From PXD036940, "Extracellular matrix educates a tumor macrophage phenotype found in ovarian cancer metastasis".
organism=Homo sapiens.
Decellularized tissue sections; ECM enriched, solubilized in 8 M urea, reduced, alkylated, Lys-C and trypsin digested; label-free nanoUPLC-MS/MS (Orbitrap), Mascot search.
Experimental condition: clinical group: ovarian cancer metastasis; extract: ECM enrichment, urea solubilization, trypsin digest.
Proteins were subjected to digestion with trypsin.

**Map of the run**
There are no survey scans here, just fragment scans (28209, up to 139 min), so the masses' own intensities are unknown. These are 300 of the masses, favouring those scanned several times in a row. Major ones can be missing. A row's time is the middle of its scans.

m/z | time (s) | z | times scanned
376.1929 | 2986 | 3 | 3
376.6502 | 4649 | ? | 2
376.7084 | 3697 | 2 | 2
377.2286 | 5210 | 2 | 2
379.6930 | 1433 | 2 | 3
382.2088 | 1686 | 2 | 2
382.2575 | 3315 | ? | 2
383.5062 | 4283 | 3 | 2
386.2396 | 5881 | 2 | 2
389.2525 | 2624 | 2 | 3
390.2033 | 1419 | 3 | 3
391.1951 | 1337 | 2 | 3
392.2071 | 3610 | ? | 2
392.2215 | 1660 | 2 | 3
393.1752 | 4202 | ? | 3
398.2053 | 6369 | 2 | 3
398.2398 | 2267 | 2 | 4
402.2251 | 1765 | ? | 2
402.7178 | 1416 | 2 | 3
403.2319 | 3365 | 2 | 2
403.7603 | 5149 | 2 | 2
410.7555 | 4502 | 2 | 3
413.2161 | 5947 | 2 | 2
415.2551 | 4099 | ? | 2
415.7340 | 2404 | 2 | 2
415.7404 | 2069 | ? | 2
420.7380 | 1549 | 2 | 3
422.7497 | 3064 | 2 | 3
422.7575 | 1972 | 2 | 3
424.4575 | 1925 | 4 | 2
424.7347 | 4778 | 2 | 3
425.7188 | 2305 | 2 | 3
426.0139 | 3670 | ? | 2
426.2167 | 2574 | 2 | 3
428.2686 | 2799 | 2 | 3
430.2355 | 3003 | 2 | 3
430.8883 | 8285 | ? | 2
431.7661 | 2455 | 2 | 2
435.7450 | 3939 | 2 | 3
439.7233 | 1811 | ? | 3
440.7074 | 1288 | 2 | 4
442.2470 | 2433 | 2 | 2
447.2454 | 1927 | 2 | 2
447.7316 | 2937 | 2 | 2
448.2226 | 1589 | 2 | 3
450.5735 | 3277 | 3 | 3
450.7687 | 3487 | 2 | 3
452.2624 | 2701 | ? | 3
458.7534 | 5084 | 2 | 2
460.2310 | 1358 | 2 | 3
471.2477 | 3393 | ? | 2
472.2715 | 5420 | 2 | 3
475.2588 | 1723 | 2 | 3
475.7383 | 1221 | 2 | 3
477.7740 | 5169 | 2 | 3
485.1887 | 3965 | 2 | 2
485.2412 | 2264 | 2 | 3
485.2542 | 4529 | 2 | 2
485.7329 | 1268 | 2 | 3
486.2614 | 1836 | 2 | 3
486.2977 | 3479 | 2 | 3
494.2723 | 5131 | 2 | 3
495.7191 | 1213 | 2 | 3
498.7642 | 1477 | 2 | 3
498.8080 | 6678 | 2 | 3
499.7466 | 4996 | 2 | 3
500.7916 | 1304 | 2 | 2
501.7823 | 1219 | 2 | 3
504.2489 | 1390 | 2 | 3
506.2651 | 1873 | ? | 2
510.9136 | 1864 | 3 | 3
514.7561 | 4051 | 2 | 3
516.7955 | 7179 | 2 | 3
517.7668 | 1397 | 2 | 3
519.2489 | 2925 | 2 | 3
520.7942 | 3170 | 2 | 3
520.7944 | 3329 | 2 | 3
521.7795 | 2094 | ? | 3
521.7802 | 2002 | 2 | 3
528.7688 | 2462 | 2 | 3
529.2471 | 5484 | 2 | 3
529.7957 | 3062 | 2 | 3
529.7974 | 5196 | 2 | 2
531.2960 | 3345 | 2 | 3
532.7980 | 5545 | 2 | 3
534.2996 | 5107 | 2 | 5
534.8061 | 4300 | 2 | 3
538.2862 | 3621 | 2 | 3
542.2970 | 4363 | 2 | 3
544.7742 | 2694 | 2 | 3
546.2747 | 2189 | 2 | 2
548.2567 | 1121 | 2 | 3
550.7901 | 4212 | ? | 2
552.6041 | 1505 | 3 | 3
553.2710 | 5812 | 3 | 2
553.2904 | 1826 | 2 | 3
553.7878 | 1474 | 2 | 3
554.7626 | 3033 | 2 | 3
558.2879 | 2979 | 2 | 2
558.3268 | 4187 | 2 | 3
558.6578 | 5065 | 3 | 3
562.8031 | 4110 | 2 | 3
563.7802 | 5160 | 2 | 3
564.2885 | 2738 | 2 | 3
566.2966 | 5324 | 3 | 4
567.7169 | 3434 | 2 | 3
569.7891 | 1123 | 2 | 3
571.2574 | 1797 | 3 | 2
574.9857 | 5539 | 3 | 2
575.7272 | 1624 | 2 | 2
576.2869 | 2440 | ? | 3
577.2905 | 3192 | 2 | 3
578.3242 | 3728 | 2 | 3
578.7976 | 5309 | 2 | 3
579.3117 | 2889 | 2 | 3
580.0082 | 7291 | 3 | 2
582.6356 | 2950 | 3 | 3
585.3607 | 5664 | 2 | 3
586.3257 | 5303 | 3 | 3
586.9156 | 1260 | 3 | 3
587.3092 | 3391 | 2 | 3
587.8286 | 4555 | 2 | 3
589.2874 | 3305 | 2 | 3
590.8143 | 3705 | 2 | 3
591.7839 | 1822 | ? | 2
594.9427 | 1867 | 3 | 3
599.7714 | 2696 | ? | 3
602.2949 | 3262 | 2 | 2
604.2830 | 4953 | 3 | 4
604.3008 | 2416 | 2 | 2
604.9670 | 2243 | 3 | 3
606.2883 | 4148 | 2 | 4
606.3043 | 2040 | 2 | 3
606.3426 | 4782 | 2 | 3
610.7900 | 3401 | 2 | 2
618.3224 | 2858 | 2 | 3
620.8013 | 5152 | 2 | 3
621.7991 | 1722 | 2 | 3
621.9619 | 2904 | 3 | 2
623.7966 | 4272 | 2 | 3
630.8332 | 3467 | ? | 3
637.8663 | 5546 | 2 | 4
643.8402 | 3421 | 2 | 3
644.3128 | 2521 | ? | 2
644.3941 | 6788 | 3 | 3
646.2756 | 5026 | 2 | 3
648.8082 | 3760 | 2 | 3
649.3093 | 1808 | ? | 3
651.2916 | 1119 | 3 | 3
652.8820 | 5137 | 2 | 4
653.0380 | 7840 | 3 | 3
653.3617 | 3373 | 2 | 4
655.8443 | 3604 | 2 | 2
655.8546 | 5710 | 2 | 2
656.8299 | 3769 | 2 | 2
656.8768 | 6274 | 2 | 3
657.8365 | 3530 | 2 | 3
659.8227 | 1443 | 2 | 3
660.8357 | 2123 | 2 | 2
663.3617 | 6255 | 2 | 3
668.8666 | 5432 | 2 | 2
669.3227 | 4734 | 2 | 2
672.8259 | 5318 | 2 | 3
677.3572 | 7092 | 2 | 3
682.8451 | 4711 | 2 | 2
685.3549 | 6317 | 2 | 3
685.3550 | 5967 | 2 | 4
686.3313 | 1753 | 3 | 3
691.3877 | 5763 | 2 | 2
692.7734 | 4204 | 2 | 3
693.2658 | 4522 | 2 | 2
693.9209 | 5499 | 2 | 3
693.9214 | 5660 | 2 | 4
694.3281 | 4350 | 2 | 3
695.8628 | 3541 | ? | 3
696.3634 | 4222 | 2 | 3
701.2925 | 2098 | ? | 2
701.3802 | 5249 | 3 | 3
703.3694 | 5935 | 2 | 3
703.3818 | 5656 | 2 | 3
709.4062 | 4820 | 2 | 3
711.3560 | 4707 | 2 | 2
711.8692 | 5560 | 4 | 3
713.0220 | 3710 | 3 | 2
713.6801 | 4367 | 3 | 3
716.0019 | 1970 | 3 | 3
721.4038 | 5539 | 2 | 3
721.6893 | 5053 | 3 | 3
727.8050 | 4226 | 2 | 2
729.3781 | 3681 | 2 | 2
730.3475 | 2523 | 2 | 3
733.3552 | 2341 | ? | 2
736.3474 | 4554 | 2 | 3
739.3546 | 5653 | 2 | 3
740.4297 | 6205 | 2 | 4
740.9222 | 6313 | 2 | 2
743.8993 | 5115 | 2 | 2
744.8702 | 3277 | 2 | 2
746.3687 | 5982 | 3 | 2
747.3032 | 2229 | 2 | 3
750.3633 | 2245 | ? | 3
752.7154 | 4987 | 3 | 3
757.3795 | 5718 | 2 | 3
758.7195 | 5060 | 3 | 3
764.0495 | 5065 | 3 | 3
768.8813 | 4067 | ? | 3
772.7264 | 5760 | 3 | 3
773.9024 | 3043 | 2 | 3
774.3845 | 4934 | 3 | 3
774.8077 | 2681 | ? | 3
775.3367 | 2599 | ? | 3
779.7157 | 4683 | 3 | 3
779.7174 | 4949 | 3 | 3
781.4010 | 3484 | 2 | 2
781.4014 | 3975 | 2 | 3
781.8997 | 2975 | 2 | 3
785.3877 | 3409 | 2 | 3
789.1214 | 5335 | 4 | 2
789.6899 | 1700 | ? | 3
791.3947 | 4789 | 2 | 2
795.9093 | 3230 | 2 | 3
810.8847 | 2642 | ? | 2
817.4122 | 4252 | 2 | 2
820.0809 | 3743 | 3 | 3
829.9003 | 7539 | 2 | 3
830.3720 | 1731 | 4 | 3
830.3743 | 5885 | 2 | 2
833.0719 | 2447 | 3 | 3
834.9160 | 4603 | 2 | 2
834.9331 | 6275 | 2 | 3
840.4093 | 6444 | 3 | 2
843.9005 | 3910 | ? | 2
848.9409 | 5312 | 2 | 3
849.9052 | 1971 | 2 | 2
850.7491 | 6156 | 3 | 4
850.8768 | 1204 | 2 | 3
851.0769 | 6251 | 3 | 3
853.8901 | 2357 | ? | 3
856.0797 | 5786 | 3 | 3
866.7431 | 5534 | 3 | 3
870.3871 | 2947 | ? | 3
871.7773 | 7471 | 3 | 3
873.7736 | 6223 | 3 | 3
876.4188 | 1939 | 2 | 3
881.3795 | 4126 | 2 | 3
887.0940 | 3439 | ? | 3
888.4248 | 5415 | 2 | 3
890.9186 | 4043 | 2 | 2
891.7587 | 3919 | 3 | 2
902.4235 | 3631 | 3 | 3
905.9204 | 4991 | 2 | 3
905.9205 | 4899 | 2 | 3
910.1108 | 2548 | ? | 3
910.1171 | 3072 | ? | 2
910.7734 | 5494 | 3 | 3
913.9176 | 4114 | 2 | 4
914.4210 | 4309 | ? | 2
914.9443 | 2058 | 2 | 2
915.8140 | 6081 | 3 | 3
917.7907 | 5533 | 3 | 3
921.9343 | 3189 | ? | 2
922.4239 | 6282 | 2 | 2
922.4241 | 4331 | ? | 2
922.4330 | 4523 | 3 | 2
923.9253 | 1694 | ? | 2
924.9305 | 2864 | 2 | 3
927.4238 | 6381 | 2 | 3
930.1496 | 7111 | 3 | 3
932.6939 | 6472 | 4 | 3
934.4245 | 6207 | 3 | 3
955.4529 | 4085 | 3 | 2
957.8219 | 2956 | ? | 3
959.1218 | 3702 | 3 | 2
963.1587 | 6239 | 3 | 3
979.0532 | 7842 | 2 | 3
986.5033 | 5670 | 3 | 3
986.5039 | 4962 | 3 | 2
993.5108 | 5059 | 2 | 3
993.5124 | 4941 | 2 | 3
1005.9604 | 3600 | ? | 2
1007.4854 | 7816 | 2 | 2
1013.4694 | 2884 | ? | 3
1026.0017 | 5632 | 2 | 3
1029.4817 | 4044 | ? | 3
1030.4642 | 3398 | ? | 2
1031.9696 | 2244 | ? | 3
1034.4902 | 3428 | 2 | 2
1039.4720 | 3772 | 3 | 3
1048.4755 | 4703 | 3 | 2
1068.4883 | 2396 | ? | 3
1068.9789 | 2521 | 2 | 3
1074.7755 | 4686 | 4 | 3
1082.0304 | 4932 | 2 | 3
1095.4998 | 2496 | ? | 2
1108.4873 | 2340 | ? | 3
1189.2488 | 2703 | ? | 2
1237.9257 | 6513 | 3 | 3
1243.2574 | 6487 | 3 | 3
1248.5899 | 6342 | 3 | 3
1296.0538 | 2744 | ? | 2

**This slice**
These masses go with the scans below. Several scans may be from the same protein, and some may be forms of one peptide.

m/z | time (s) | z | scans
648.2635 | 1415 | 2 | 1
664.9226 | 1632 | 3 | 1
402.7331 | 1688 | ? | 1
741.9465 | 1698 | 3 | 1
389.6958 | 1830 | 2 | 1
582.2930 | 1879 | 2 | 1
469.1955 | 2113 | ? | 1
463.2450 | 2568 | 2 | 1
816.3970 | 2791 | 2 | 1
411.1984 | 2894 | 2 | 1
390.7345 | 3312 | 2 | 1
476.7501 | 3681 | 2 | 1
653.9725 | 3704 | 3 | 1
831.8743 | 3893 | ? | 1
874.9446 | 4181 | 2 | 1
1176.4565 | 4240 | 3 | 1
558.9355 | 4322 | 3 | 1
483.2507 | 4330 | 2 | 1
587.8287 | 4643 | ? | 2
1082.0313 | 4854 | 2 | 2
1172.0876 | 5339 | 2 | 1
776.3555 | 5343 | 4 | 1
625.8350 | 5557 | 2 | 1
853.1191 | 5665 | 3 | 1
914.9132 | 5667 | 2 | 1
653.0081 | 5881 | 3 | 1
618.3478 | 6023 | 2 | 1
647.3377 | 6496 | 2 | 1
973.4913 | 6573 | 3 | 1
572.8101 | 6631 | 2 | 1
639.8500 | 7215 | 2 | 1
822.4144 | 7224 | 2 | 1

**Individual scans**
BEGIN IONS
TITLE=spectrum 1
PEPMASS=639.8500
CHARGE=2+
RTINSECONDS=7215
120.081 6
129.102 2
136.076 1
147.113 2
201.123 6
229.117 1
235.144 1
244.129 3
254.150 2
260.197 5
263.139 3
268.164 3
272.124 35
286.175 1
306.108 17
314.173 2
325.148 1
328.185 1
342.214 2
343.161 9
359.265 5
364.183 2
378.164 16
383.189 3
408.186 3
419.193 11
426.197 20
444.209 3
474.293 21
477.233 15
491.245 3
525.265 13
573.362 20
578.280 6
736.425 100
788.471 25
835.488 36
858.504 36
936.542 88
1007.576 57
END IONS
Fragment ions: 147.113 = y1+ +K | 260.197 = y2+ +L | 359.265 = y3+ +V | 474.293 = y4+ +D | 573.362 = y5+ +V | 736.425 = y6+ +Y | 835.488 = y7+ +V | 936.542 = y8+ +T | 1007.576 = y9+ +A | 272.124 = b2+ +(carb)-DL | 343.161 = b3+ +A | 444.209 = b4+ +T | 129.102 = y1-H2O+ | 325.148 = b3-H2O+ | 426.197 = b4-H2O+ | 525.265 = b5-H2O+ | 244.129 = a2+ | 201.123 = int. TV | 235.144 = int. VY-CO | 263.139 = int. VY | 268.164 = int. LAT-H2O | 286.175 = int. LAT | 314.173 = int. VDV | 328.185 = int. DVL | 364.183 = int. TVY | 378.164 = int. YVD | 477.233 = int. VYVD | 136.076 = Y immonium
Possible peptides:
1. (carb)-DLATVYVDVLK, probability 80%

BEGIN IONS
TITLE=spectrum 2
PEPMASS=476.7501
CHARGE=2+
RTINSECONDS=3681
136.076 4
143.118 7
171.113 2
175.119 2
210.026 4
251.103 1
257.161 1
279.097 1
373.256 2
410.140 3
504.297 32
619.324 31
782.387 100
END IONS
Fragment ions: 175.119 = y1+ +R | 373.256 = y3+ +VV | 504.297 = y4+ +M | 619.324 = y5+ +D | 782.387 = y6+ +Y | 171.113 = b2+ +AV | 257.161 = y2-NH3+ | 143.118 = a2+ | 251.103 = int. YD-CO | 279.097 = int. YD | 410.140 = int. YDM | 136.076 = Y immonium
Possible peptides:
1. AVYDMVVR, probability 99%

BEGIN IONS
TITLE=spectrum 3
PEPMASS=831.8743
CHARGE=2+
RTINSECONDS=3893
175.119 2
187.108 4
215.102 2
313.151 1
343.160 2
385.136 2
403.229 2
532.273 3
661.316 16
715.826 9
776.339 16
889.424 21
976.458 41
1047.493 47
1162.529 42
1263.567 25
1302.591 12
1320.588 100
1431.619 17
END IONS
Fragment ions: 175.119 = y1+ +R | 403.229 = y3+ +LD | 532.273 = y4+ +E | 661.316 = y5+ +E | 776.339 = y6+ +D | 889.424 = y7+ +L | 976.458 = y8+ +S | 1047.493 = y9+ +A | 1162.529 = y10+ +D | 1263.567 = y11+ +T | 1320.588 = y12+ +G | 215.102 = b2+ +DV | 343.160 = b3+ +Q | 1431.619 = y13-NH3+ | 715.826 = y13-H2O++ | 187.108 = a2+
Possible peptides:
1. DVQGTDASLDEELDR, probability 99%

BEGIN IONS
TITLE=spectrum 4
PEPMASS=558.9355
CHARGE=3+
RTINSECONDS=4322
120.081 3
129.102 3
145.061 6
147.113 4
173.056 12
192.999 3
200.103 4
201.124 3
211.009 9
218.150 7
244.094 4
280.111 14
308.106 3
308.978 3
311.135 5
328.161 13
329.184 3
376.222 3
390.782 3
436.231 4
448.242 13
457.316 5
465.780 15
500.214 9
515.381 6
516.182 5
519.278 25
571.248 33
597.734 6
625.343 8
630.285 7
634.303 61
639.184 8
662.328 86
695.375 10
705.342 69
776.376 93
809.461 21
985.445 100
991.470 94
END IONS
Fragment ions: 147.113 = y1+ +K | 218.150 = y2+ +A | 448.242 = y4+ +TE | 519.278 = y5+ +A | 634.303 = y6+ +D | 705.342 = y7+ +A | 776.376 = y8+ +A | 991.470 = y11+ +GSA | 173.056 = b1+ +(carb)-E | 244.094 = b2+ +A | 500.214 = b4+ +QQ | 571.248 = b5+ +A | 129.102 = y1-H2O+ | 201.124 = y2-NH3+ | 329.184 = y3-H2O+ | 145.061 = a1+ | 200.103 = int. AQ | 328.161 = int. AQQ
Possible peptides:
1. (carb)-EAQQALGSAAADATEAK, probability 90%

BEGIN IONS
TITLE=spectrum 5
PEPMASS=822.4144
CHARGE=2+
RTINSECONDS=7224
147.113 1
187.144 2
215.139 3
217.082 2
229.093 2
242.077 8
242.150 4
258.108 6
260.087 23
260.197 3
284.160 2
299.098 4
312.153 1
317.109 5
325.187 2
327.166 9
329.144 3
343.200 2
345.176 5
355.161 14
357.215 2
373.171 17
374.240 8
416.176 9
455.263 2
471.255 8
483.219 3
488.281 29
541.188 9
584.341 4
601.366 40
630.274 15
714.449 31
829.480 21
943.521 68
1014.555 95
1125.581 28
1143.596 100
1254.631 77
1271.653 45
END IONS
Fragment ions: 147.113 = y1+ +K | 260.197 = y2+ +L | 374.240 = y3+ +N | 488.281 = y4+ +N | 601.366 = y5+ +L | 714.449 = y6+ +I | 829.480 = y7+ +D | 943.521 = y8+ +N | 1014.555 = y9+ +A | 1143.596 = y10+ +E | 1271.653 = y11+ +Q | 260.087 = b2+ +(carb)-DT | 373.171 = b3+ +L | 630.274 = b5+ +QE | 357.215 = y3-NH3+ | 471.255 = y4-NH3+ | 584.341 = y5-NH3+ | 1125.581 = y10-H2O+ | 1254.631 = y11-NH3+ | 242.077 = b2-H2O+ | 355.161 = b3-H2O+ | 483.219 = b4-H2O+ | 345.176 = a3+ | 187.144 = int. TL-CO | 215.139 = int. TL | 229.093 = int. NN | 242.150 = int. LQ | 258.108 = int. QE | 325.187 = int. TLQ-H2O | 329.144 = int. QEA | 343.200 = int. TLQ | 455.263 = int. ILNN
Possible peptides:
1. (carb)-DTLQEANDILNNLK, probability 80%

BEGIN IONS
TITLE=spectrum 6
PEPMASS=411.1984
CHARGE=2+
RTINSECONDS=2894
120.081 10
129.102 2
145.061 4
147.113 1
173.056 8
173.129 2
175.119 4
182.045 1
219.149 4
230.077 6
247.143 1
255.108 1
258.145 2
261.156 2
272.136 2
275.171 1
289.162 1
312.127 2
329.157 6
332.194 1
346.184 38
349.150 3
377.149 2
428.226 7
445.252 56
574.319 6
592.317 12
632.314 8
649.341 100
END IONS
Fragment ions: 175.119 = y1+ +R | 289.162 = y2+ +N | 346.184 = y3+ +G | 445.252 = y4+ +V | 592.317 = y5+ +F | 649.341 = y6+ +G | 173.056 = b1+ +(carb)-E | 230.077 = b2+ +G | 377.149 = b3+ +F | 272.136 = y2-NH3+ | 329.157 = y3-NH3+ | 428.226 = y4-NH3+ | 632.314 = y6-NH3+ | 145.061 = a1+ | 349.150 = a3+ | 219.149 = int. FV-CO | 247.143 = int. FV | 120.081 = F immonium
Possible peptides:
1. (carb)-EGFVGNR, probability 90%

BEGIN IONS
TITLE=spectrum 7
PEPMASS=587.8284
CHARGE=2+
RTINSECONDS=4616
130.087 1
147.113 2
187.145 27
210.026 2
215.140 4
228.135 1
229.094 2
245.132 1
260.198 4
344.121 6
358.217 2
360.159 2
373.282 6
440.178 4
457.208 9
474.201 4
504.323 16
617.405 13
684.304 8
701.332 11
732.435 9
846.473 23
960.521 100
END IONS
Fragment ions: 147.113 = y1+ +K | 260.198 = y2+ +I | 373.282 = y3+ +L | 504.323 = y4+ +M | 617.405 = y5+ +I | 732.435 = y6+ +D | 846.473 = y7+ +N | 960.521 = y8+ +N | 215.140 = b2+ +TL | 130.087 = y1-NH3+ | 187.145 = a2+ | 228.135 = int. LN | 229.094 = int. NN | 245.132 = int. IM | 344.121 = int. NND | 358.217 = int. IML | 360.159 = int. DIM | 457.208 = int. LNND | 474.201 = int. NDIM
Possible peptides:
1. TLNNDIMLIK, probability 99%

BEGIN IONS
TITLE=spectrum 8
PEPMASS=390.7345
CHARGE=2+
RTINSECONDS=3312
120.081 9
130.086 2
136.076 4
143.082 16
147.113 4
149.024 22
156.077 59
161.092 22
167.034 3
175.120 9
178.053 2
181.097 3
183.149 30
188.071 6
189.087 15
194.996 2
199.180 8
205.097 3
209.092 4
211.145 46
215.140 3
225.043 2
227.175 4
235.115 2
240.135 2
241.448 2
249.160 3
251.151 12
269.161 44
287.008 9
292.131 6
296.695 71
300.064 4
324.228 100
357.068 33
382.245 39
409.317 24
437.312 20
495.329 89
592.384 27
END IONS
Fragment ions: 156.077 = y1+ +H | 269.161 = y2+ +I | 382.245 = y3+ +L | 495.329 = y4+ +L | 592.384 = y5+ +P | 296.695 = y5++ | 189.087 = b2+ +ST | 251.151 = y2-H2O+ | 161.092 = a2+ | 183.149 = int. PL-CO | 199.180 = int. LL-CO | 211.145 = int. PL | 227.175 = int. LL | 324.228 = int. PLL | 437.312 = int. PLLI
Possible peptides:
1. STPLLIH, probability 99%

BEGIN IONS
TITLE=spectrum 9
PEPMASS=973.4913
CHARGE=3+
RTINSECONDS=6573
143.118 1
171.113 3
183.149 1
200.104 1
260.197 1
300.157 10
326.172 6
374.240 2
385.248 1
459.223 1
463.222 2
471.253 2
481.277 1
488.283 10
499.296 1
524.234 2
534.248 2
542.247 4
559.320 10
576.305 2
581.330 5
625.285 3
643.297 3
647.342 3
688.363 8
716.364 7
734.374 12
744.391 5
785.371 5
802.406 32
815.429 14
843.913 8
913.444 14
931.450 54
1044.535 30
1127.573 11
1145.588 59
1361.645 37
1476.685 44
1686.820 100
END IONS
Fragment ions: 260.197 = y2+ +IK | 374.240 = y3+ +N | 488.283 = y4+ +N | 559.320 = y5+ +A | 688.363 = y6+ +E | 802.406 = y7+ +N | 931.450 = y8+ +E | 1044.535 = y9+ +L | 1145.588 = y10+ +T | 1361.645 = y12+ +SE | 1476.685 = y13+ +D | 1686.820 = y15+ +PL | 843.913 = y15++ | 171.113 = b2+ +AV | 300.157 = b3+ +E | 576.305 = b5+ +IY | 647.342 = b6+ +A | 734.374 = b7+ +S | 471.253 = y4-NH3+ | 913.444 = y8-H2O+ | 1127.573 = y10-H2O+ | 716.364 = b7-H2O+ | 815.429 = b8-H2O+ | 143.118 = a2+ | 200.104 = int. AQ | 326.172 = int. PLD | 542.247 = int. PLDSE | 643.297 = int. PLDSET
Possible peptides:
1. AVEIYASVAQLSPLDSETLENEANNIK, probability 99%

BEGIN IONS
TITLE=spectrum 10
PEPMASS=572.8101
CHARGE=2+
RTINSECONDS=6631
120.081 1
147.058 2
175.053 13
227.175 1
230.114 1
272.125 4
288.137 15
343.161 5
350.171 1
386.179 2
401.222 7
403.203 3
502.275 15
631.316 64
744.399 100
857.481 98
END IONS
Fragment ions: 403.203 = y3+ +NNR | 502.275 = y4+ +V | 631.316 = y5+ +E | 744.399 = y6+ +L | 857.481 = y7+ +L | 175.053 = b1+ +(carb)-M | 288.137 = b2+ +I | 401.222 = b3+ +L | 386.179 = y3-NH3+ | 147.058 = a1+ | 227.175 = int. IL | 343.161 = int. EVN
Possible peptides:
1. (carb)-MILLEVNNR, probability 90%

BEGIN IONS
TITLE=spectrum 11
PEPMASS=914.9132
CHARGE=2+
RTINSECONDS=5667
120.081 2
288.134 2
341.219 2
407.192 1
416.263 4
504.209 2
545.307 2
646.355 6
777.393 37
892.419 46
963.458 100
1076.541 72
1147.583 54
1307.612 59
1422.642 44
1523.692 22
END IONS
Fragment ions: 416.263 = y3+ +QIR | 545.307 = y4+ +E | 646.355 = y5+ +T | 777.393 = y6+ +M | 892.419 = y7+ +N(deam) | 963.458 = y8+ +A | 1076.541 = y9+ +L | 1147.583 = y10+ +A | 1307.612 = y11+ +C(cam) | 1422.642 = y12+ +D | 1523.692 = y13+ +T | 407.192 = b4+ | 288.134 = b3-H2O+ | 504.209 = b5-H2O+ | 120.081 = F immonium
Possible peptides:
1. GTFTDC(cam)ALAN(deam)MTEQIR, probability 99%

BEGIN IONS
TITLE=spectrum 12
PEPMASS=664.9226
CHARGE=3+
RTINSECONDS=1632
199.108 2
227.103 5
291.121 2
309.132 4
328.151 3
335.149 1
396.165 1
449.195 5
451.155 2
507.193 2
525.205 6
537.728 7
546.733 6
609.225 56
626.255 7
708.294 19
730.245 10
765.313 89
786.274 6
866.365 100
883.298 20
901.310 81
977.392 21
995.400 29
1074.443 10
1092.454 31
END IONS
Fragment ions: 335.149 = y2+ +C(cam)R | 449.195 = y3+ +N | 609.225 = y4+ +C(cam) | 708.294 = y5+ +V | 765.313 = y6+ +G | 866.365 = y7+ +T | 995.400 = y8+ +E | 1092.454 = y9+ +P | 546.733 = y9++ | 309.132 = b3+ +NGH | 396.165 = b4+ +S | 525.205 = b5+ +E | 626.255 = b6+ +T | 786.274 = b7+ +C(cam) | 901.310 = b8+ +D | 451.155 = b8++ | 977.392 = y8-H2O+ | 1074.443 = y9-H2O+ | 537.728 = y9-H2O++ | 291.121 = b3-H2O+ | 507.193 = b5-H2O+ | 883.298 = b8-H2O+ | 199.108 = int. PE-CO | 227.103 = int. PE | 328.151 = int. PET
Possible peptides:
1. NGHSETC(cam)DPETGVC(cam)NC(cam)R, probability 99%

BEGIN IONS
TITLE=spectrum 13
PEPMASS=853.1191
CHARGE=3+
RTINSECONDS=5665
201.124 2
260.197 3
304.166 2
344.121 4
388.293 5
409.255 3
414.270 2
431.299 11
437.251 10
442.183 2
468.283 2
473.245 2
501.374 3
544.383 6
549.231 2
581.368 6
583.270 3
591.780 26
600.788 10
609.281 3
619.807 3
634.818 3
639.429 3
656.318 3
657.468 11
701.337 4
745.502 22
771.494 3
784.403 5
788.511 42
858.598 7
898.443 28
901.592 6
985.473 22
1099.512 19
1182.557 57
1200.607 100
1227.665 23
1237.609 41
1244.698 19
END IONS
Fragment ions: 260.197 = y2+ +LK | 431.299 = y3+ +K(carb) | 544.383 = y4+ +I | 657.468 = y5+ +L | 788.511 = y6+ +M | 901.592 = y7+ +I | 1244.698 = y10+ +NND | 201.124 = b2+ +SI | 437.251 = b4+ +VH | 784.403 = b7+ +PSY | 898.443 = b8+ +N | 985.473 = b9+ +S | 1099.512 = b10+ +N | 600.788 = b11++ +T | 414.270 = y3-NH3+ | 1227.665 = y10-NH3+ | 1182.557 = b11-H2O+ | 591.780 = b11-H2O++ | 409.255 = a4+ | 344.121 = int. NND | 473.245 = int. DIML | 549.231 = int. PSYNS
Possible peptides:
1. SIVHPSYNSNTLNNDIMLIK(carb)LK, probability 90%

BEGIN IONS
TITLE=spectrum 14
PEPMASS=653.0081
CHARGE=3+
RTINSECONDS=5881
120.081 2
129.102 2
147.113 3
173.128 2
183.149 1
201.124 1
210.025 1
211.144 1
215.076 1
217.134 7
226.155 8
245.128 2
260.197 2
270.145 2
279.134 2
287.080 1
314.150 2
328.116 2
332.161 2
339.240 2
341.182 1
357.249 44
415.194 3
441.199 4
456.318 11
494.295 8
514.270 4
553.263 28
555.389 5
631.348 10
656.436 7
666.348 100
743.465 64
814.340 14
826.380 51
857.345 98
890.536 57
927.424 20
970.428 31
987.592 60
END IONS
Fragment ions: 147.113 = y1+ +K | 260.197 = y2+ +L | 357.249 = y3+ +P | 456.318 = y4+ +V | 555.389 = y5+ +V | 656.436 = y6+ +T | 743.465 = y7+ +S | 890.536 = y8+ +F | 987.592 = y9+ +P | 494.295 = y9++ | 314.150 = b5++ | 857.345 = b7+ +DD | 970.428 = b8+ +L | 129.102 = y1-H2O+ | 339.240 = y3-H2O+ | 287.080 = b2-H2O+ | 173.128 = int. TV-CO | 183.149 = int. LP-CO | 201.124 = int. TV | 211.144 = int. LP | 217.134 = int. PF-CO | 226.155 = int. PK | 245.128 = int. PF | 328.116 = int. PDD | 332.161 = int. PFS | 341.182 = int. KPD | 441.199 = int. PDDL | 553.263 = int. PKPDD | 631.348 = int. PFSTVV | 666.348 = int. PKPDDL | 120.081 = F immonium
Possible peptides:
1. (carb)-TC(cam)PKPDDLPFSTVVPLK, probability 90%

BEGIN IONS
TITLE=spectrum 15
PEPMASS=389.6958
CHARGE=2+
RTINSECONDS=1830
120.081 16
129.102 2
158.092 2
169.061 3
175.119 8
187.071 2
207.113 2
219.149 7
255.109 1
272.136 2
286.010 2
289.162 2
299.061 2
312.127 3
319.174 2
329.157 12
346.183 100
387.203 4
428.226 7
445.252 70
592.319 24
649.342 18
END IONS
Against scan 6, this peptide measures about 43.01 Da lighter. Shared peaks include scan 6's y1+, y2+, y3+, y4+, y5+ and y6+. Shifted by that mass: scan 6's b2+ to 187.071.
Fragment ions: 175.119 = y1+ +R | 289.162 = y2+ +N | 346.183 = y3+ +G | 445.252 = y4+ +V | 592.319 = y5+ +F | 649.342 = y6+ +G | 187.071 = b2+ +EG | 158.092 = y1-NH3+ | 272.136 = y2-NH3+ | 329.157 = y3-NH3+ | 428.226 = y4-NH3+ | 169.061 = b2-H2O+ | 120.081 = F immonium
Possible peptides:
1. EGFVGNR, probability 99%

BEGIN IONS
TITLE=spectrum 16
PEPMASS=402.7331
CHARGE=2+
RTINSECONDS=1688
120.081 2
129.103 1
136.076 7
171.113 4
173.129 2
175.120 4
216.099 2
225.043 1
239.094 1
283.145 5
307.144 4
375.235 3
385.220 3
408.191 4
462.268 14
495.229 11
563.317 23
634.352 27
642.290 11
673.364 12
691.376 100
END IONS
Fragment ions: 175.120 = y1+ +R | 375.235 = y3+ +VT | 462.268 = y4+ +S | 563.317 = y5+ +T | 634.352 = y6+ +A | 691.376 = y7+ +G | 171.113 = b2+ +LG | 673.364 = y7-H2O+
Possible peptides:
1. LGATSVTR, probability 99%

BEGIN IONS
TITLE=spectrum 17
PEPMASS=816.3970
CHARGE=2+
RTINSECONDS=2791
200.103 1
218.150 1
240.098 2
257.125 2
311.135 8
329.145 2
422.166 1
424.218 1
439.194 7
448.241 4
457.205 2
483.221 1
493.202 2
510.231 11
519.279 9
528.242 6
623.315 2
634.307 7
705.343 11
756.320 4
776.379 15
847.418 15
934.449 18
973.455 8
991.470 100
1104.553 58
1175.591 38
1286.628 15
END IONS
Compared with scan 4, the neutral mass is about 43.01 Da lighter. Recurring here: scan 4's y2+, y4+, y5+, y6+, y7+, y8+ and y11+. Moved by the same mass: that scan's b4+ to 457.205, b5+ to 528.242.
Fragment ions: 218.150 = y2+ +AK | 448.241 = y4+ +TE | 519.279 = y5+ +A | 634.307 = y6+ +D | 705.343 = y7+ +A | 776.379 = y8+ +A | 847.418 = y9+ +A | 934.449 = y10+ +S | 991.470 = y11+ +G | 1104.553 = y12+ +L | 1175.591 = y13+ +A | 329.145 = b3+ +EAQ | 457.205 = b4+ +Q | 528.242 = b5+ +A | 973.455 = y11-H2O+ | 1286.628 = y14-NH3+ | 311.135 = b3-H2O+ | 439.194 = b4-H2O+ | 510.231 = b5-H2O+ | 623.315 = b6-H2O+ | 200.103 = int. AQ | 257.125 = int. QQ
Possible peptides:
1. EAQQALGSAAADATEAK, probability 99%

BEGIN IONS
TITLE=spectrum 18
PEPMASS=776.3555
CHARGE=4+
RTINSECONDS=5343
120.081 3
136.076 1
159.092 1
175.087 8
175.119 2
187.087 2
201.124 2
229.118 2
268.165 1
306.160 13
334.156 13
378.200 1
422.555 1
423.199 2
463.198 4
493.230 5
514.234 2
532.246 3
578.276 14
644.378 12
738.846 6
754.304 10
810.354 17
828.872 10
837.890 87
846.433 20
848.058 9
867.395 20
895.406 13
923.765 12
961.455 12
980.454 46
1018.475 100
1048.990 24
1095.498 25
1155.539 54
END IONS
Fragment ions: 175.119 = y1+ +R | 644.378 = y5+ | 846.433 = y7+ +SD | 961.455 = y8+ +D | 1018.475 = y9+ +G | 1155.539 = y10+ +H | 578.276 = y10++ | 738.846 = y13++ +GTY | 837.890 = y15++ +PT | 895.406 = y16++ +D | 980.454 = y18++ +GI | 1048.990 = y19++ +H | 923.765 = y25+++ | 334.156 = b2+ +FW | 463.198 = b3+ +E | 306.160 = a2+ | 201.124 = int. IS | 229.118 = int. EV | 423.199 = int. HGID | 120.081 = F immonium | 136.076 = Y immonium | 159.092 = W immonium
Possible peptides:
1. FWEVISDEHGIDPTGTYHGDSDLQLDR, probability 99%

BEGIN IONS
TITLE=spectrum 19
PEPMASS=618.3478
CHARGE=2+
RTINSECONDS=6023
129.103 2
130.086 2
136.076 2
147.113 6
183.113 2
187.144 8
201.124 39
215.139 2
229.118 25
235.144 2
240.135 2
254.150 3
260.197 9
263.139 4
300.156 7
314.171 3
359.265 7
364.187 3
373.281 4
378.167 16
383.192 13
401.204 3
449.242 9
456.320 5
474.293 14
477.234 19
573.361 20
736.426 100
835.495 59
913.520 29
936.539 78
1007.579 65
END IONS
Fragment ions: 147.113 = y1+ +K | 260.197 = y2+ +L | 359.265 = y3+ +V | 474.293 = y4+ +D | 573.361 = y5+ +V | 736.426 = y6+ +Y | 835.495 = y7+ +V | 936.539 = y8+ +T | 1007.579 = y9+ +A | 229.118 = b2+ +DL | 300.156 = b3+ +A | 401.204 = b4+ +T | 129.103 = y1-H2O+ | 130.086 = y1-NH3+ | 383.192 = b4-H2O+ | 201.124 = a2+ | 235.144 = int. VY-CO | 263.139 = int. VY | 314.171 = int. VDV | 364.187 = int. TVY | 378.167 = int. YVD | 477.234 = int. VYVD | 136.076 = Y immonium
Possible peptides:
1. DLATVYVDVLK, probability 99%

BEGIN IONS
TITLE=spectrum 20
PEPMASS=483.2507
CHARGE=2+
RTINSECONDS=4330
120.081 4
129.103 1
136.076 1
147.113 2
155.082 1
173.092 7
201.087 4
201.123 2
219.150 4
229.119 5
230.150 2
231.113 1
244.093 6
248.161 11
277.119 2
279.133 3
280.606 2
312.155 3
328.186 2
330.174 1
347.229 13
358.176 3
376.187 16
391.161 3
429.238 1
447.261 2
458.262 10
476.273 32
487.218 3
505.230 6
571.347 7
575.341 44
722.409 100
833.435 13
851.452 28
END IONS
Fragment ions: 147.113 = y1+ +K | 575.341 = y5+ | 722.409 = y6+ +F | 851.452 = y7+ +E | 244.093 = b2+ +NE | 391.161 = b3+ +F | 129.103 = y1-H2O+ | 833.435 = y7-H2O+ | 201.123 = int. DI-CO | 229.119 = int. DI | 277.119 = int. EF | 429.238 = int. SDII | 120.081 = F immonium
Possible peptides:
1. NEFSDIIK, probability 95%

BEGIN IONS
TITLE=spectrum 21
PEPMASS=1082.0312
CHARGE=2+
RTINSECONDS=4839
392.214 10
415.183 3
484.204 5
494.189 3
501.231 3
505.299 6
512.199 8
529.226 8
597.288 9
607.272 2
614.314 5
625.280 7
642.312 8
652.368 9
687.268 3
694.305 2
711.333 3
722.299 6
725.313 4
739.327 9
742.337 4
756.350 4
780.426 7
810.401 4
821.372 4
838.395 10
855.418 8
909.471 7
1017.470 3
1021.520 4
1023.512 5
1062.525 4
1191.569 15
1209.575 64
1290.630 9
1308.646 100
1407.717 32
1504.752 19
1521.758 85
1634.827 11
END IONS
Fragment ions: 392.214 = y4+ | 505.299 = y5+ +I | 652.368 = y6+ +F | 780.426 = y7+ +Q | 909.471 = y8+ +E | 1023.512 = y9+ +N | 1209.575 = y11+ +EG | 1308.646 = y12+ +V | 1407.717 = y13+ +V | 1521.758 = y14+ +N | 1634.827 = y15+ +I | 415.183 = b4+ | 529.226 = b5+ +N | 642.312 = b6+ +I | 756.350 = b7+ +N | 855.418 = b8+ +V | 1062.525 = y10-H2O+ | 1191.569 = y11-H2O+ | 1290.630 = y12-H2O+ | 512.199 = b5-NH3+ | 625.280 = b6-NH3+ | 739.327 = b7-NH3+ | 838.395 = b8-NH3+ | 501.231 = a5+ | 614.314 = a6+
Possible peptides:
1. LGEDNINVVEGNEQFISASK, probability 99%

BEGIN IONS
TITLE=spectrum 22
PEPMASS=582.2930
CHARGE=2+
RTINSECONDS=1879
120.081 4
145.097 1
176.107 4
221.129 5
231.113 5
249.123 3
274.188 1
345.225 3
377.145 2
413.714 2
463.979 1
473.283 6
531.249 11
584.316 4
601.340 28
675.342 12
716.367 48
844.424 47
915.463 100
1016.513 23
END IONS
Fragment ions: 274.188 = y2+ +VR | 345.225 = y3+ +A | 473.283 = y4+ +Q | 601.340 = y5+ +Q | 716.367 = y6+ +D | 844.424 = y7+ +Q | 915.463 = y8+ +A | 1016.513 = y9+ +T | 249.123 = b2+ +FT | 584.316 = y5-NH3+ | 413.714 = y7-H2O++ | 231.113 = b2-H2O+ | 221.129 = a2+ | 120.081 = F immonium
Possible peptides:
1. FTAQDQQAVR, probability 99%

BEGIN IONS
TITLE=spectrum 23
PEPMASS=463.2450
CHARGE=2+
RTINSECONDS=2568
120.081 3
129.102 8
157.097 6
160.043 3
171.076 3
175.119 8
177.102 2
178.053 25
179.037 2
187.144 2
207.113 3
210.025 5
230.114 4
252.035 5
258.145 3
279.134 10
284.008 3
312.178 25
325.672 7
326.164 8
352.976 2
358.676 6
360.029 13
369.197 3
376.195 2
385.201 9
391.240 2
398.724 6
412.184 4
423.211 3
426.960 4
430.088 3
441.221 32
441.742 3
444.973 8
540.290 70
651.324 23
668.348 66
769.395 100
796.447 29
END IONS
Fragment ions: 175.119 = y1+ +R | 312.178 = y2+ +H | 441.221 = y3+ +E | 540.290 = y4+ +V | 668.348 = y5+ +Q | 769.395 = y6+ +T | 385.201 = y6++ | 157.097 = b1+ +(carb)-L | 258.145 = b2+ +T | 376.195 = b6++ | 423.211 = y3-H2O+ | 651.324 = y5-NH3+ | 325.672 = y5-H2O++ | 326.164 = y5-NH3++ | 129.102 = a1+ | 230.114 = int. TQ
Possible peptides:
1. (carb)-LTQVEHR, probability 85%

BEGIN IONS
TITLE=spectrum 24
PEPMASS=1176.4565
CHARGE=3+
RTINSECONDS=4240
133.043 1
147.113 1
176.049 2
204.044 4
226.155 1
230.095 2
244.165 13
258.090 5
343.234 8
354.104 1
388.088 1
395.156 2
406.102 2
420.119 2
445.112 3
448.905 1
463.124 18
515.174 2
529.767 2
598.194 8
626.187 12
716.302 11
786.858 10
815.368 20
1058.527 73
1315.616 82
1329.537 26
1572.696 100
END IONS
Fragment ions: 147.113 = y1+ +K | 244.165 = y2+ +P | 343.234 = y3+ +V | 1058.527 = y11+ | 529.767 = y11++ | 1315.616 = y13+ +PC(cam) | 1572.696 = y15+ +PC(cam) | 786.858 = y15++ | 204.044 = b1+ +(carb)-C(cam) | 406.102 = b3+ +SD | 463.124 = b4+ +G | 626.187 = b5+ +Y | 226.155 = y2-H2O+ | 388.088 = b3-H2O+ | 445.112 = b4-H2O+ | 176.049 = a1+ | 598.194 = a5+ | 230.095 = int. PC(cam)-CO | 258.090 = int. PC(cam) | 515.174 = int. PC(cam)PC(cam) | 133.043 = C(cam) immonium
Possible peptides:
1. (carb)-C(cam)SDGYYGDSTAGTSSDC(cam)QPC(cam)PC(cam)PGGSSC(cam)AVVPK, probability 40%

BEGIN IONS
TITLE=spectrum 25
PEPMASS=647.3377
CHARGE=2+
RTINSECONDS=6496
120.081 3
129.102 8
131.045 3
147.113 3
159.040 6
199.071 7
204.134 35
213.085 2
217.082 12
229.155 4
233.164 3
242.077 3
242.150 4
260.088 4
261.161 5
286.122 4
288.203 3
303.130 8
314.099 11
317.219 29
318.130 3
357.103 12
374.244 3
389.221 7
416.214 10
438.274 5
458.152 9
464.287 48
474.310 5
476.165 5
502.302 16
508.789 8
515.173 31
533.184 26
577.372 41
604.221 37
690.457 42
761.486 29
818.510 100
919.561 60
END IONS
Fragment ions: 147.113 = y1+ +K | 204.134 = y2+ +G | 317.219 = y3+ +I | 464.287 = y4+ +F | 577.372 = y5+ +L | 690.457 = y6+ +L | 761.486 = y7+ +A | 818.510 = y8+ +G | 919.561 = y9+ +T | 159.040 = b1+ +(carb)-D | 260.088 = b2+ +T | 476.165 = b4+ +DT | 533.184 = b5+ +G | 604.221 = b6+ +A | 129.102 = y1-H2O+ | 508.789 = y10-H2O++ | 242.077 = b2-H2O+ | 357.103 = b3-H2O+ | 458.152 = b4-H2O+ | 515.173 = b5-H2O+ | 131.045 = a1+ | 199.071 = int. TD-H2O | 217.082 = int. TD | 233.164 = int. LF-CO | 242.150 = int. GAL | 261.161 = int. LF | 318.130 = int. TDT | 374.244 = int. LLF | 120.081 = F immonium
Possible peptides:
1. (carb)-DTDTGALLFIGK, probability 90%

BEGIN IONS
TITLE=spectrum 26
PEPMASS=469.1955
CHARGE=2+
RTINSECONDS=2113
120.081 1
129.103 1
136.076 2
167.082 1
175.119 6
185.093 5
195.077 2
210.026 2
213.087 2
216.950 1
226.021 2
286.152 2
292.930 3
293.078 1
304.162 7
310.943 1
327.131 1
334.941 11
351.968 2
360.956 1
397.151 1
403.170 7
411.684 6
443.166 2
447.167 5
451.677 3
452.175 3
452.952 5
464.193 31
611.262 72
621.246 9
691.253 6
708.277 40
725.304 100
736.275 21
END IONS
Fragment ions: 175.119 = y1+ +R | 304.162 = y2+ +E | 464.193 = y3+ +C(cam) | 611.262 = y4+ +F | 725.304 = y5+ +N | 411.684 = y6++ +P | 213.087 = b2+ +DP | 327.131 = b3+ +N | 286.152 = y2-H2O+ | 447.167 = y3-NH3+ | 708.277 = y5-NH3+ | 403.170 = y6-NH3++ | 195.077 = b2-H2O+ | 185.093 = a2+ | 120.081 = F immonium
Possible peptides:
1. DPNFC(cam)ER, probability 99%

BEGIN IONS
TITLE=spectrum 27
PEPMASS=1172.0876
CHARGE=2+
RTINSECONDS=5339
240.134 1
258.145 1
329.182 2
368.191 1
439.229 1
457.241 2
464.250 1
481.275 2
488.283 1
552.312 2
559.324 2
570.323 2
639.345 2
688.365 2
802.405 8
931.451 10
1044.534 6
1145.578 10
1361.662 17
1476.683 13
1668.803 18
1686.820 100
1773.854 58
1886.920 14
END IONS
Against scan 9, this peptide measures about 575.29 Da lighter. Shared peaks include that scan's y6+, y7+, y8+, y9+, y10+, y12+, y13+ and y15+.
Fragment ions: 488.283 = y4+ | 559.324 = y5+ +A | 688.365 = y6+ +E | 802.405 = y7+ +N | 931.451 = y8+ +E | 1044.534 = y9+ +L | 1145.578 = y10+ +T | 1361.662 = y12+ +SE | 1476.683 = y13+ +D | 1686.820 = y15+ +PL | 1773.854 = y16+ +S | 1886.920 = y17+ +L | 258.145 = b3+ +ASV | 329.182 = b4+ +A | 457.241 = b5+ +Q | 570.323 = b6+ +L | 1668.803 = y15-H2O+ | 240.134 = b3-H2O+ | 439.229 = b5-H2O+ | 552.312 = b6-H2O+ | 639.345 = b7-H2O+
Possible peptides:
1. ASVAQLSPLDSETLENEANNIK, probability 99%

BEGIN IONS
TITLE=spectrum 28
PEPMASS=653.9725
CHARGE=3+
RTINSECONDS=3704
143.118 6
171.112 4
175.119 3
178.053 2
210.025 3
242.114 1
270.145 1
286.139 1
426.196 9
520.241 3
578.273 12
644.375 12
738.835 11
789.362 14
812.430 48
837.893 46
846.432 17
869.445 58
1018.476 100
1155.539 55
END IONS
Compared with scan 18, the neutral mass is about 1142.50 Da lighter. Recurring here: that scan's y1+, y5+, y7+, y9+, y10+, y10++, y13++ and y15++.
Fragment ions: 175.119 = y1+ +R | 644.375 = y5+ | 846.432 = y7+ +SD | 1018.476 = y9+ +GD | 1155.539 = y10+ +H | 578.273 = y10++ | 738.835 = y13++ +GTY | 789.362 = y14++ +T | 837.893 = y15++ +P | 171.112 = b2+ +GI | 286.139 = b3+ +D | 143.118 = a2+ | 520.241 = int. PTGTY
Possible peptides:
1. GIDPTGTYHGDSDLQLDR, probability 99%

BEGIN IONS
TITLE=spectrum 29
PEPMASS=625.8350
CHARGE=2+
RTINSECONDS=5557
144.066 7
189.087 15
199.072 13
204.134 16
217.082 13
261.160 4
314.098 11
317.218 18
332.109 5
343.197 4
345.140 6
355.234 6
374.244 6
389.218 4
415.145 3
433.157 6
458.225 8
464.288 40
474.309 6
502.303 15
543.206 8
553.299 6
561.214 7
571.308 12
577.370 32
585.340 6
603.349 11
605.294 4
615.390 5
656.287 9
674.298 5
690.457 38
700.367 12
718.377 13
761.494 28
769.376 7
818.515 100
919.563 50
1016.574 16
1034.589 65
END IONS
Against scan 25, this peptide measures about 43.01 Da lighter. The peaks in common include scan 25's y2+, y3+, y4+, y5+, y6+, y7+, y8+ and y9+. Moved by the same mass: that scan's b2+ to 217.082, b4+ to 433.157, b6+ to 561.214.
Fragment ions: 204.134 = y2+ +GK | 317.218 = y3+ +I | 464.288 = y4+ +F | 577.370 = y5+ +L | 690.457 = y6+ +L | 761.494 = y7+ +A | 818.515 = y8+ +G | 919.563 = y9+ +T | 1034.589 = y10+ +D | 217.082 = b2+ +DT | 332.109 = b3+ +D | 433.157 = b4+ +T | 561.214 = b6+ +GA | 674.298 = b7+ +L | 1016.574 = y10-H2O+ | 199.072 = b2-H2O+ | 314.098 = b3-H2O+ | 415.145 = b4-H2O+ | 543.206 = b6-H2O+ | 656.287 = b7-H2O+ | 769.376 = b8-H2O+ | 189.087 = a2+ | 261.160 = int. LF | 343.197 = int. TGAL | 345.140 = int. DTGA | 355.234 = int. GALL | 374.244 = int. LLF
Possible peptides:
1. DTDTGALLFIGK, probability 99%

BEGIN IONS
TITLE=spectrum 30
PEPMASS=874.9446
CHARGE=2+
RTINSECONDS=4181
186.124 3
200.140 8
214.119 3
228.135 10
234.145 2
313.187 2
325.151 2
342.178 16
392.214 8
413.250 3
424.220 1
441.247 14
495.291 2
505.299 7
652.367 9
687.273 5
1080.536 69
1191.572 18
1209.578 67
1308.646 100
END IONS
Relative to scan 21, this peptide measures about 414.17 Da lighter. The peaks in common include that scan's y4+, y5+, y6+, y11+ and y12+. Shifted by that mass: that scan's b6+ to 228.135 (b2+ here), b7+ to 342.178 (b3+ here), b8+ to 441.247 (b4+ here).
Fragment ions: 234.145 = y2+ +SK | 392.214 = y4+ +SA | 505.299 = y5+ +I | 652.367 = y6+ +F | 1080.536 = y10+ | 1209.578 = y11+ +E | 1308.646 = y12+ +V | 228.135 = b2+ +NI | 342.178 = b3+ +N | 441.247 = b4+ +V | 1191.572 = y11-H2O+ | 325.151 = b3-NH3+ | 424.220 = b4-NH3+ | 200.140 = a2+ | 413.250 = a4+ | 186.124 = int. NV-CO | 214.119 = int. NV | 313.187 = int. NVV
Possible peptides:
1. NINVVEGNEQFISASK, probability 99%

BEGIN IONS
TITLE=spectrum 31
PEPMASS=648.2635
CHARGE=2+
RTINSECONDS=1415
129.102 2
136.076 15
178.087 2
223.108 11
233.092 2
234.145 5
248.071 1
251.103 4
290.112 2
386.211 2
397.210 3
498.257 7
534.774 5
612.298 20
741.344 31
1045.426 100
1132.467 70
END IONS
Fragment ions: 234.145 = y2+ +SK | 397.210 = y3+ +Y | 498.257 = y4+ +T | 612.298 = y5+ +N | 741.344 = y6+ +E | 1045.426 = y9+ +GSC(cam) | 1132.467 = y10+ +S | 251.103 = b2+ +YS | 129.102 = y1-H2O+ | 233.092 = b2-H2O+ | 290.112 = b3-H2O+ | 223.108 = a2+ | 248.071 = int. SC(cam) | 136.076 = Y immonium
Possible peptides:
1. YSGSC(cam)ENTYSK, probability 99%

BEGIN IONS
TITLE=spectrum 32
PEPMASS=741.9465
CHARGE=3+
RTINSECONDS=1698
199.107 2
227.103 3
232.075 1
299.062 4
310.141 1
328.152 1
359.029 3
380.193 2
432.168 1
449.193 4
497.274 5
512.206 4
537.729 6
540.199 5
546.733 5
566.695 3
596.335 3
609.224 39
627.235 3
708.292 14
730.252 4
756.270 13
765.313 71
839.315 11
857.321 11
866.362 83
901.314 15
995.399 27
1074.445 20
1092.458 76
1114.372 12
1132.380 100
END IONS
Compared with scan 12, this peptide measures about 231.07 Da heavier. The peaks in common include that scan's y3+, y4+, y5+, y6+, y7+, y8+, y9+ and y9++. Moved by the same mass: scan 12's b3+ to 540.199 (b5+ here), b4+ to 627.235 (b6+ here), b5+ to 756.270 (b7+ here), b6+ to 857.321 (b8+ here), b8+ to 1132.380 (b10+ here).
Fragment ions: 449.193 = y3+ +NC(cam)R | 609.224 = y4+ +C(cam) | 708.292 = y5+ +V | 765.313 = y6+ +G | 866.362 = y7+ +T | 995.399 = y8+ +E | 1092.458 = y9+ +P | 546.733 = y9++ | 232.075 = b2+ +AC(cam) | 540.199 = b5+ +NGH | 627.235 = b6+ +S | 756.270 = b7+ +E | 857.321 = b8+ +T | 1132.380 = b10+ +C(cam)D | 566.695 = b10++ | 432.168 = y3-NH3+ | 1074.445 = y9-H2O+ | 537.729 = y9-H2O++ | 839.315 = b8-H2O+ | 1114.372 = b10-H2O+ | 512.206 = a5+ | 199.107 = int. PE-CO | 227.103 = int. PE | 310.141 = int. PET-H2O | 328.152 = int. PET
Possible peptides:
1. AC(cam)NGHSETC(cam)DPETGVC(cam)NC(cam)R, probability 99%

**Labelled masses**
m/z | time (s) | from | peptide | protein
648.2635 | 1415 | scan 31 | YSGSC(cam)ENTYSK | LAMC1
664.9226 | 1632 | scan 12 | NGHSETC(cam)DPETGVC(cam)NC(cam)R | LAMC1
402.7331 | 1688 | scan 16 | LGATSVTR | GIMAP1
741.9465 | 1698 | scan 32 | AC(cam)NGHSETC(cam)DPETGVC(cam)NC(cam)R | LAMC1
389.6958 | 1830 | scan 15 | EGFVGNR | LAMC1
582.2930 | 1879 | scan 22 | FTAQDQQAVR | GIMAP1
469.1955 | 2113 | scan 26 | DPNFC(cam)ER | LAMB1
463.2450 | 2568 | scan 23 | (carb)-LTQVEHR | SERPINF1
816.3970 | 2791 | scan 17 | EAQQALGSAAADATEAK | LAMC1
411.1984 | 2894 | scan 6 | (carb)-EGFVGNR | LAMC1
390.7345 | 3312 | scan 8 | STPLLIH | PTPRC
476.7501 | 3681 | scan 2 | AVYDMVVR | LAMB1
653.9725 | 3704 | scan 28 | GIDPTGTYHGDSDLQLDR | TUBB
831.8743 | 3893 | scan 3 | DVQGTDASLDEELDR | STOML2
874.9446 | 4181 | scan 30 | NINVVEGNEQFISASK | PRSS1 of Bos taurus, a contaminant
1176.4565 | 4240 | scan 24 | (carb)-C(cam)SDGYYGDSTAGTSSDC(cam)QPC(cam)PC(cam)PGGSSC(cam)AVVPK (only a guess) | LAMC1, if the peptide is right
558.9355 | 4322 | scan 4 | (carb)-EAQQALGSAAADATEAK | LAMC1
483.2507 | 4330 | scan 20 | NEFSDIIK | UTRN
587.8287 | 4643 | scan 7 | TLNNDIMLIK | PRSS1 of Bos taurus, a contaminant
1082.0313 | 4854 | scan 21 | LGEDNINVVEGNEQFISASK | PRSS1 of Bos taurus, a contaminant
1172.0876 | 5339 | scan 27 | ASVAQLSPLDSETLENEANNIK | LAMC1
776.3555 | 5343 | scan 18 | FWEVISDEHGIDPTGTYHGDSDLQLDR | TUBB
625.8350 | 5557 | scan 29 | DTDTGALLFIGK | SERPINF1
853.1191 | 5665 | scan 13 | SIVHPSYNSNTLNNDIMLIK(carb)LK | PRSS1 of Bos taurus, a contaminant
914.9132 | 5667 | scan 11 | GTFTDC(cam)ALAN(deam)MTEQIR | COL6A2
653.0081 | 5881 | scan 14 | (carb)-TC(cam)PKPDDLPFSTVVPLK | APOH
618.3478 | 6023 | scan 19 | DLATVYVDVLK | APOA1
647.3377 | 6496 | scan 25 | (carb)-DTDTGALLFIGK | SERPINF1
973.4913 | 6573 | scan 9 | AVEIYASVAQLSPLDSETLENEANNIK | LAMC1
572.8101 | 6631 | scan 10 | (carb)-MILLEVNNR | ARPC2
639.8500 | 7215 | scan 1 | (carb)-DLATVYVDVLK (uncertain) | APOA1, if the peptide is right
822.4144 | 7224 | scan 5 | (carb)-DTLQEANDILNNLK (uncertain) | LAMC1, if the peptide is right

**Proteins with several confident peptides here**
- Scans 2 and 26: 2 peptides of Laminin subunit beta-1 (LAMB1, P07942). These scans cover residues 261-268 and 391-397 of its 1786 residues.
- Scans 4, 6, 9, 12, 15, 17, 27, 31 and 32: 7 peptides of Laminin subunit gamma-1 (LAMC1, P11047). These scans cover residues 178-188, 725-743, 1005-1011, 1264-1290 and 1407-1423 of its 1609 residues. Scans 5 and 24 may belong here too.
- Scans 7, 13, 21 and 30: 4 peptides of Serine protease 1 (PRSS1, P00760, Bos taurus), a common contaminant. These scans cover residues 73-114 of its 246 residues.
- Scans 16 and 22: 2 peptides of GTPase IMAP family member 1 (GIMAP1, Q8WWP7). These scans cover residues 57-64 and 124-133 of its 306 residues.
- Scans 18 and 28: 2 peptides of Tubulin beta chain (TUBB, P07437). These scans cover residues 20-46 of its 444 residues.
- Scans 23, 25 and 29: 2 peptides of Pigment epithelium-derived factor (SERPINF1, P36955). These scans cover residues 353-359 and 400-411 of its 418 residues.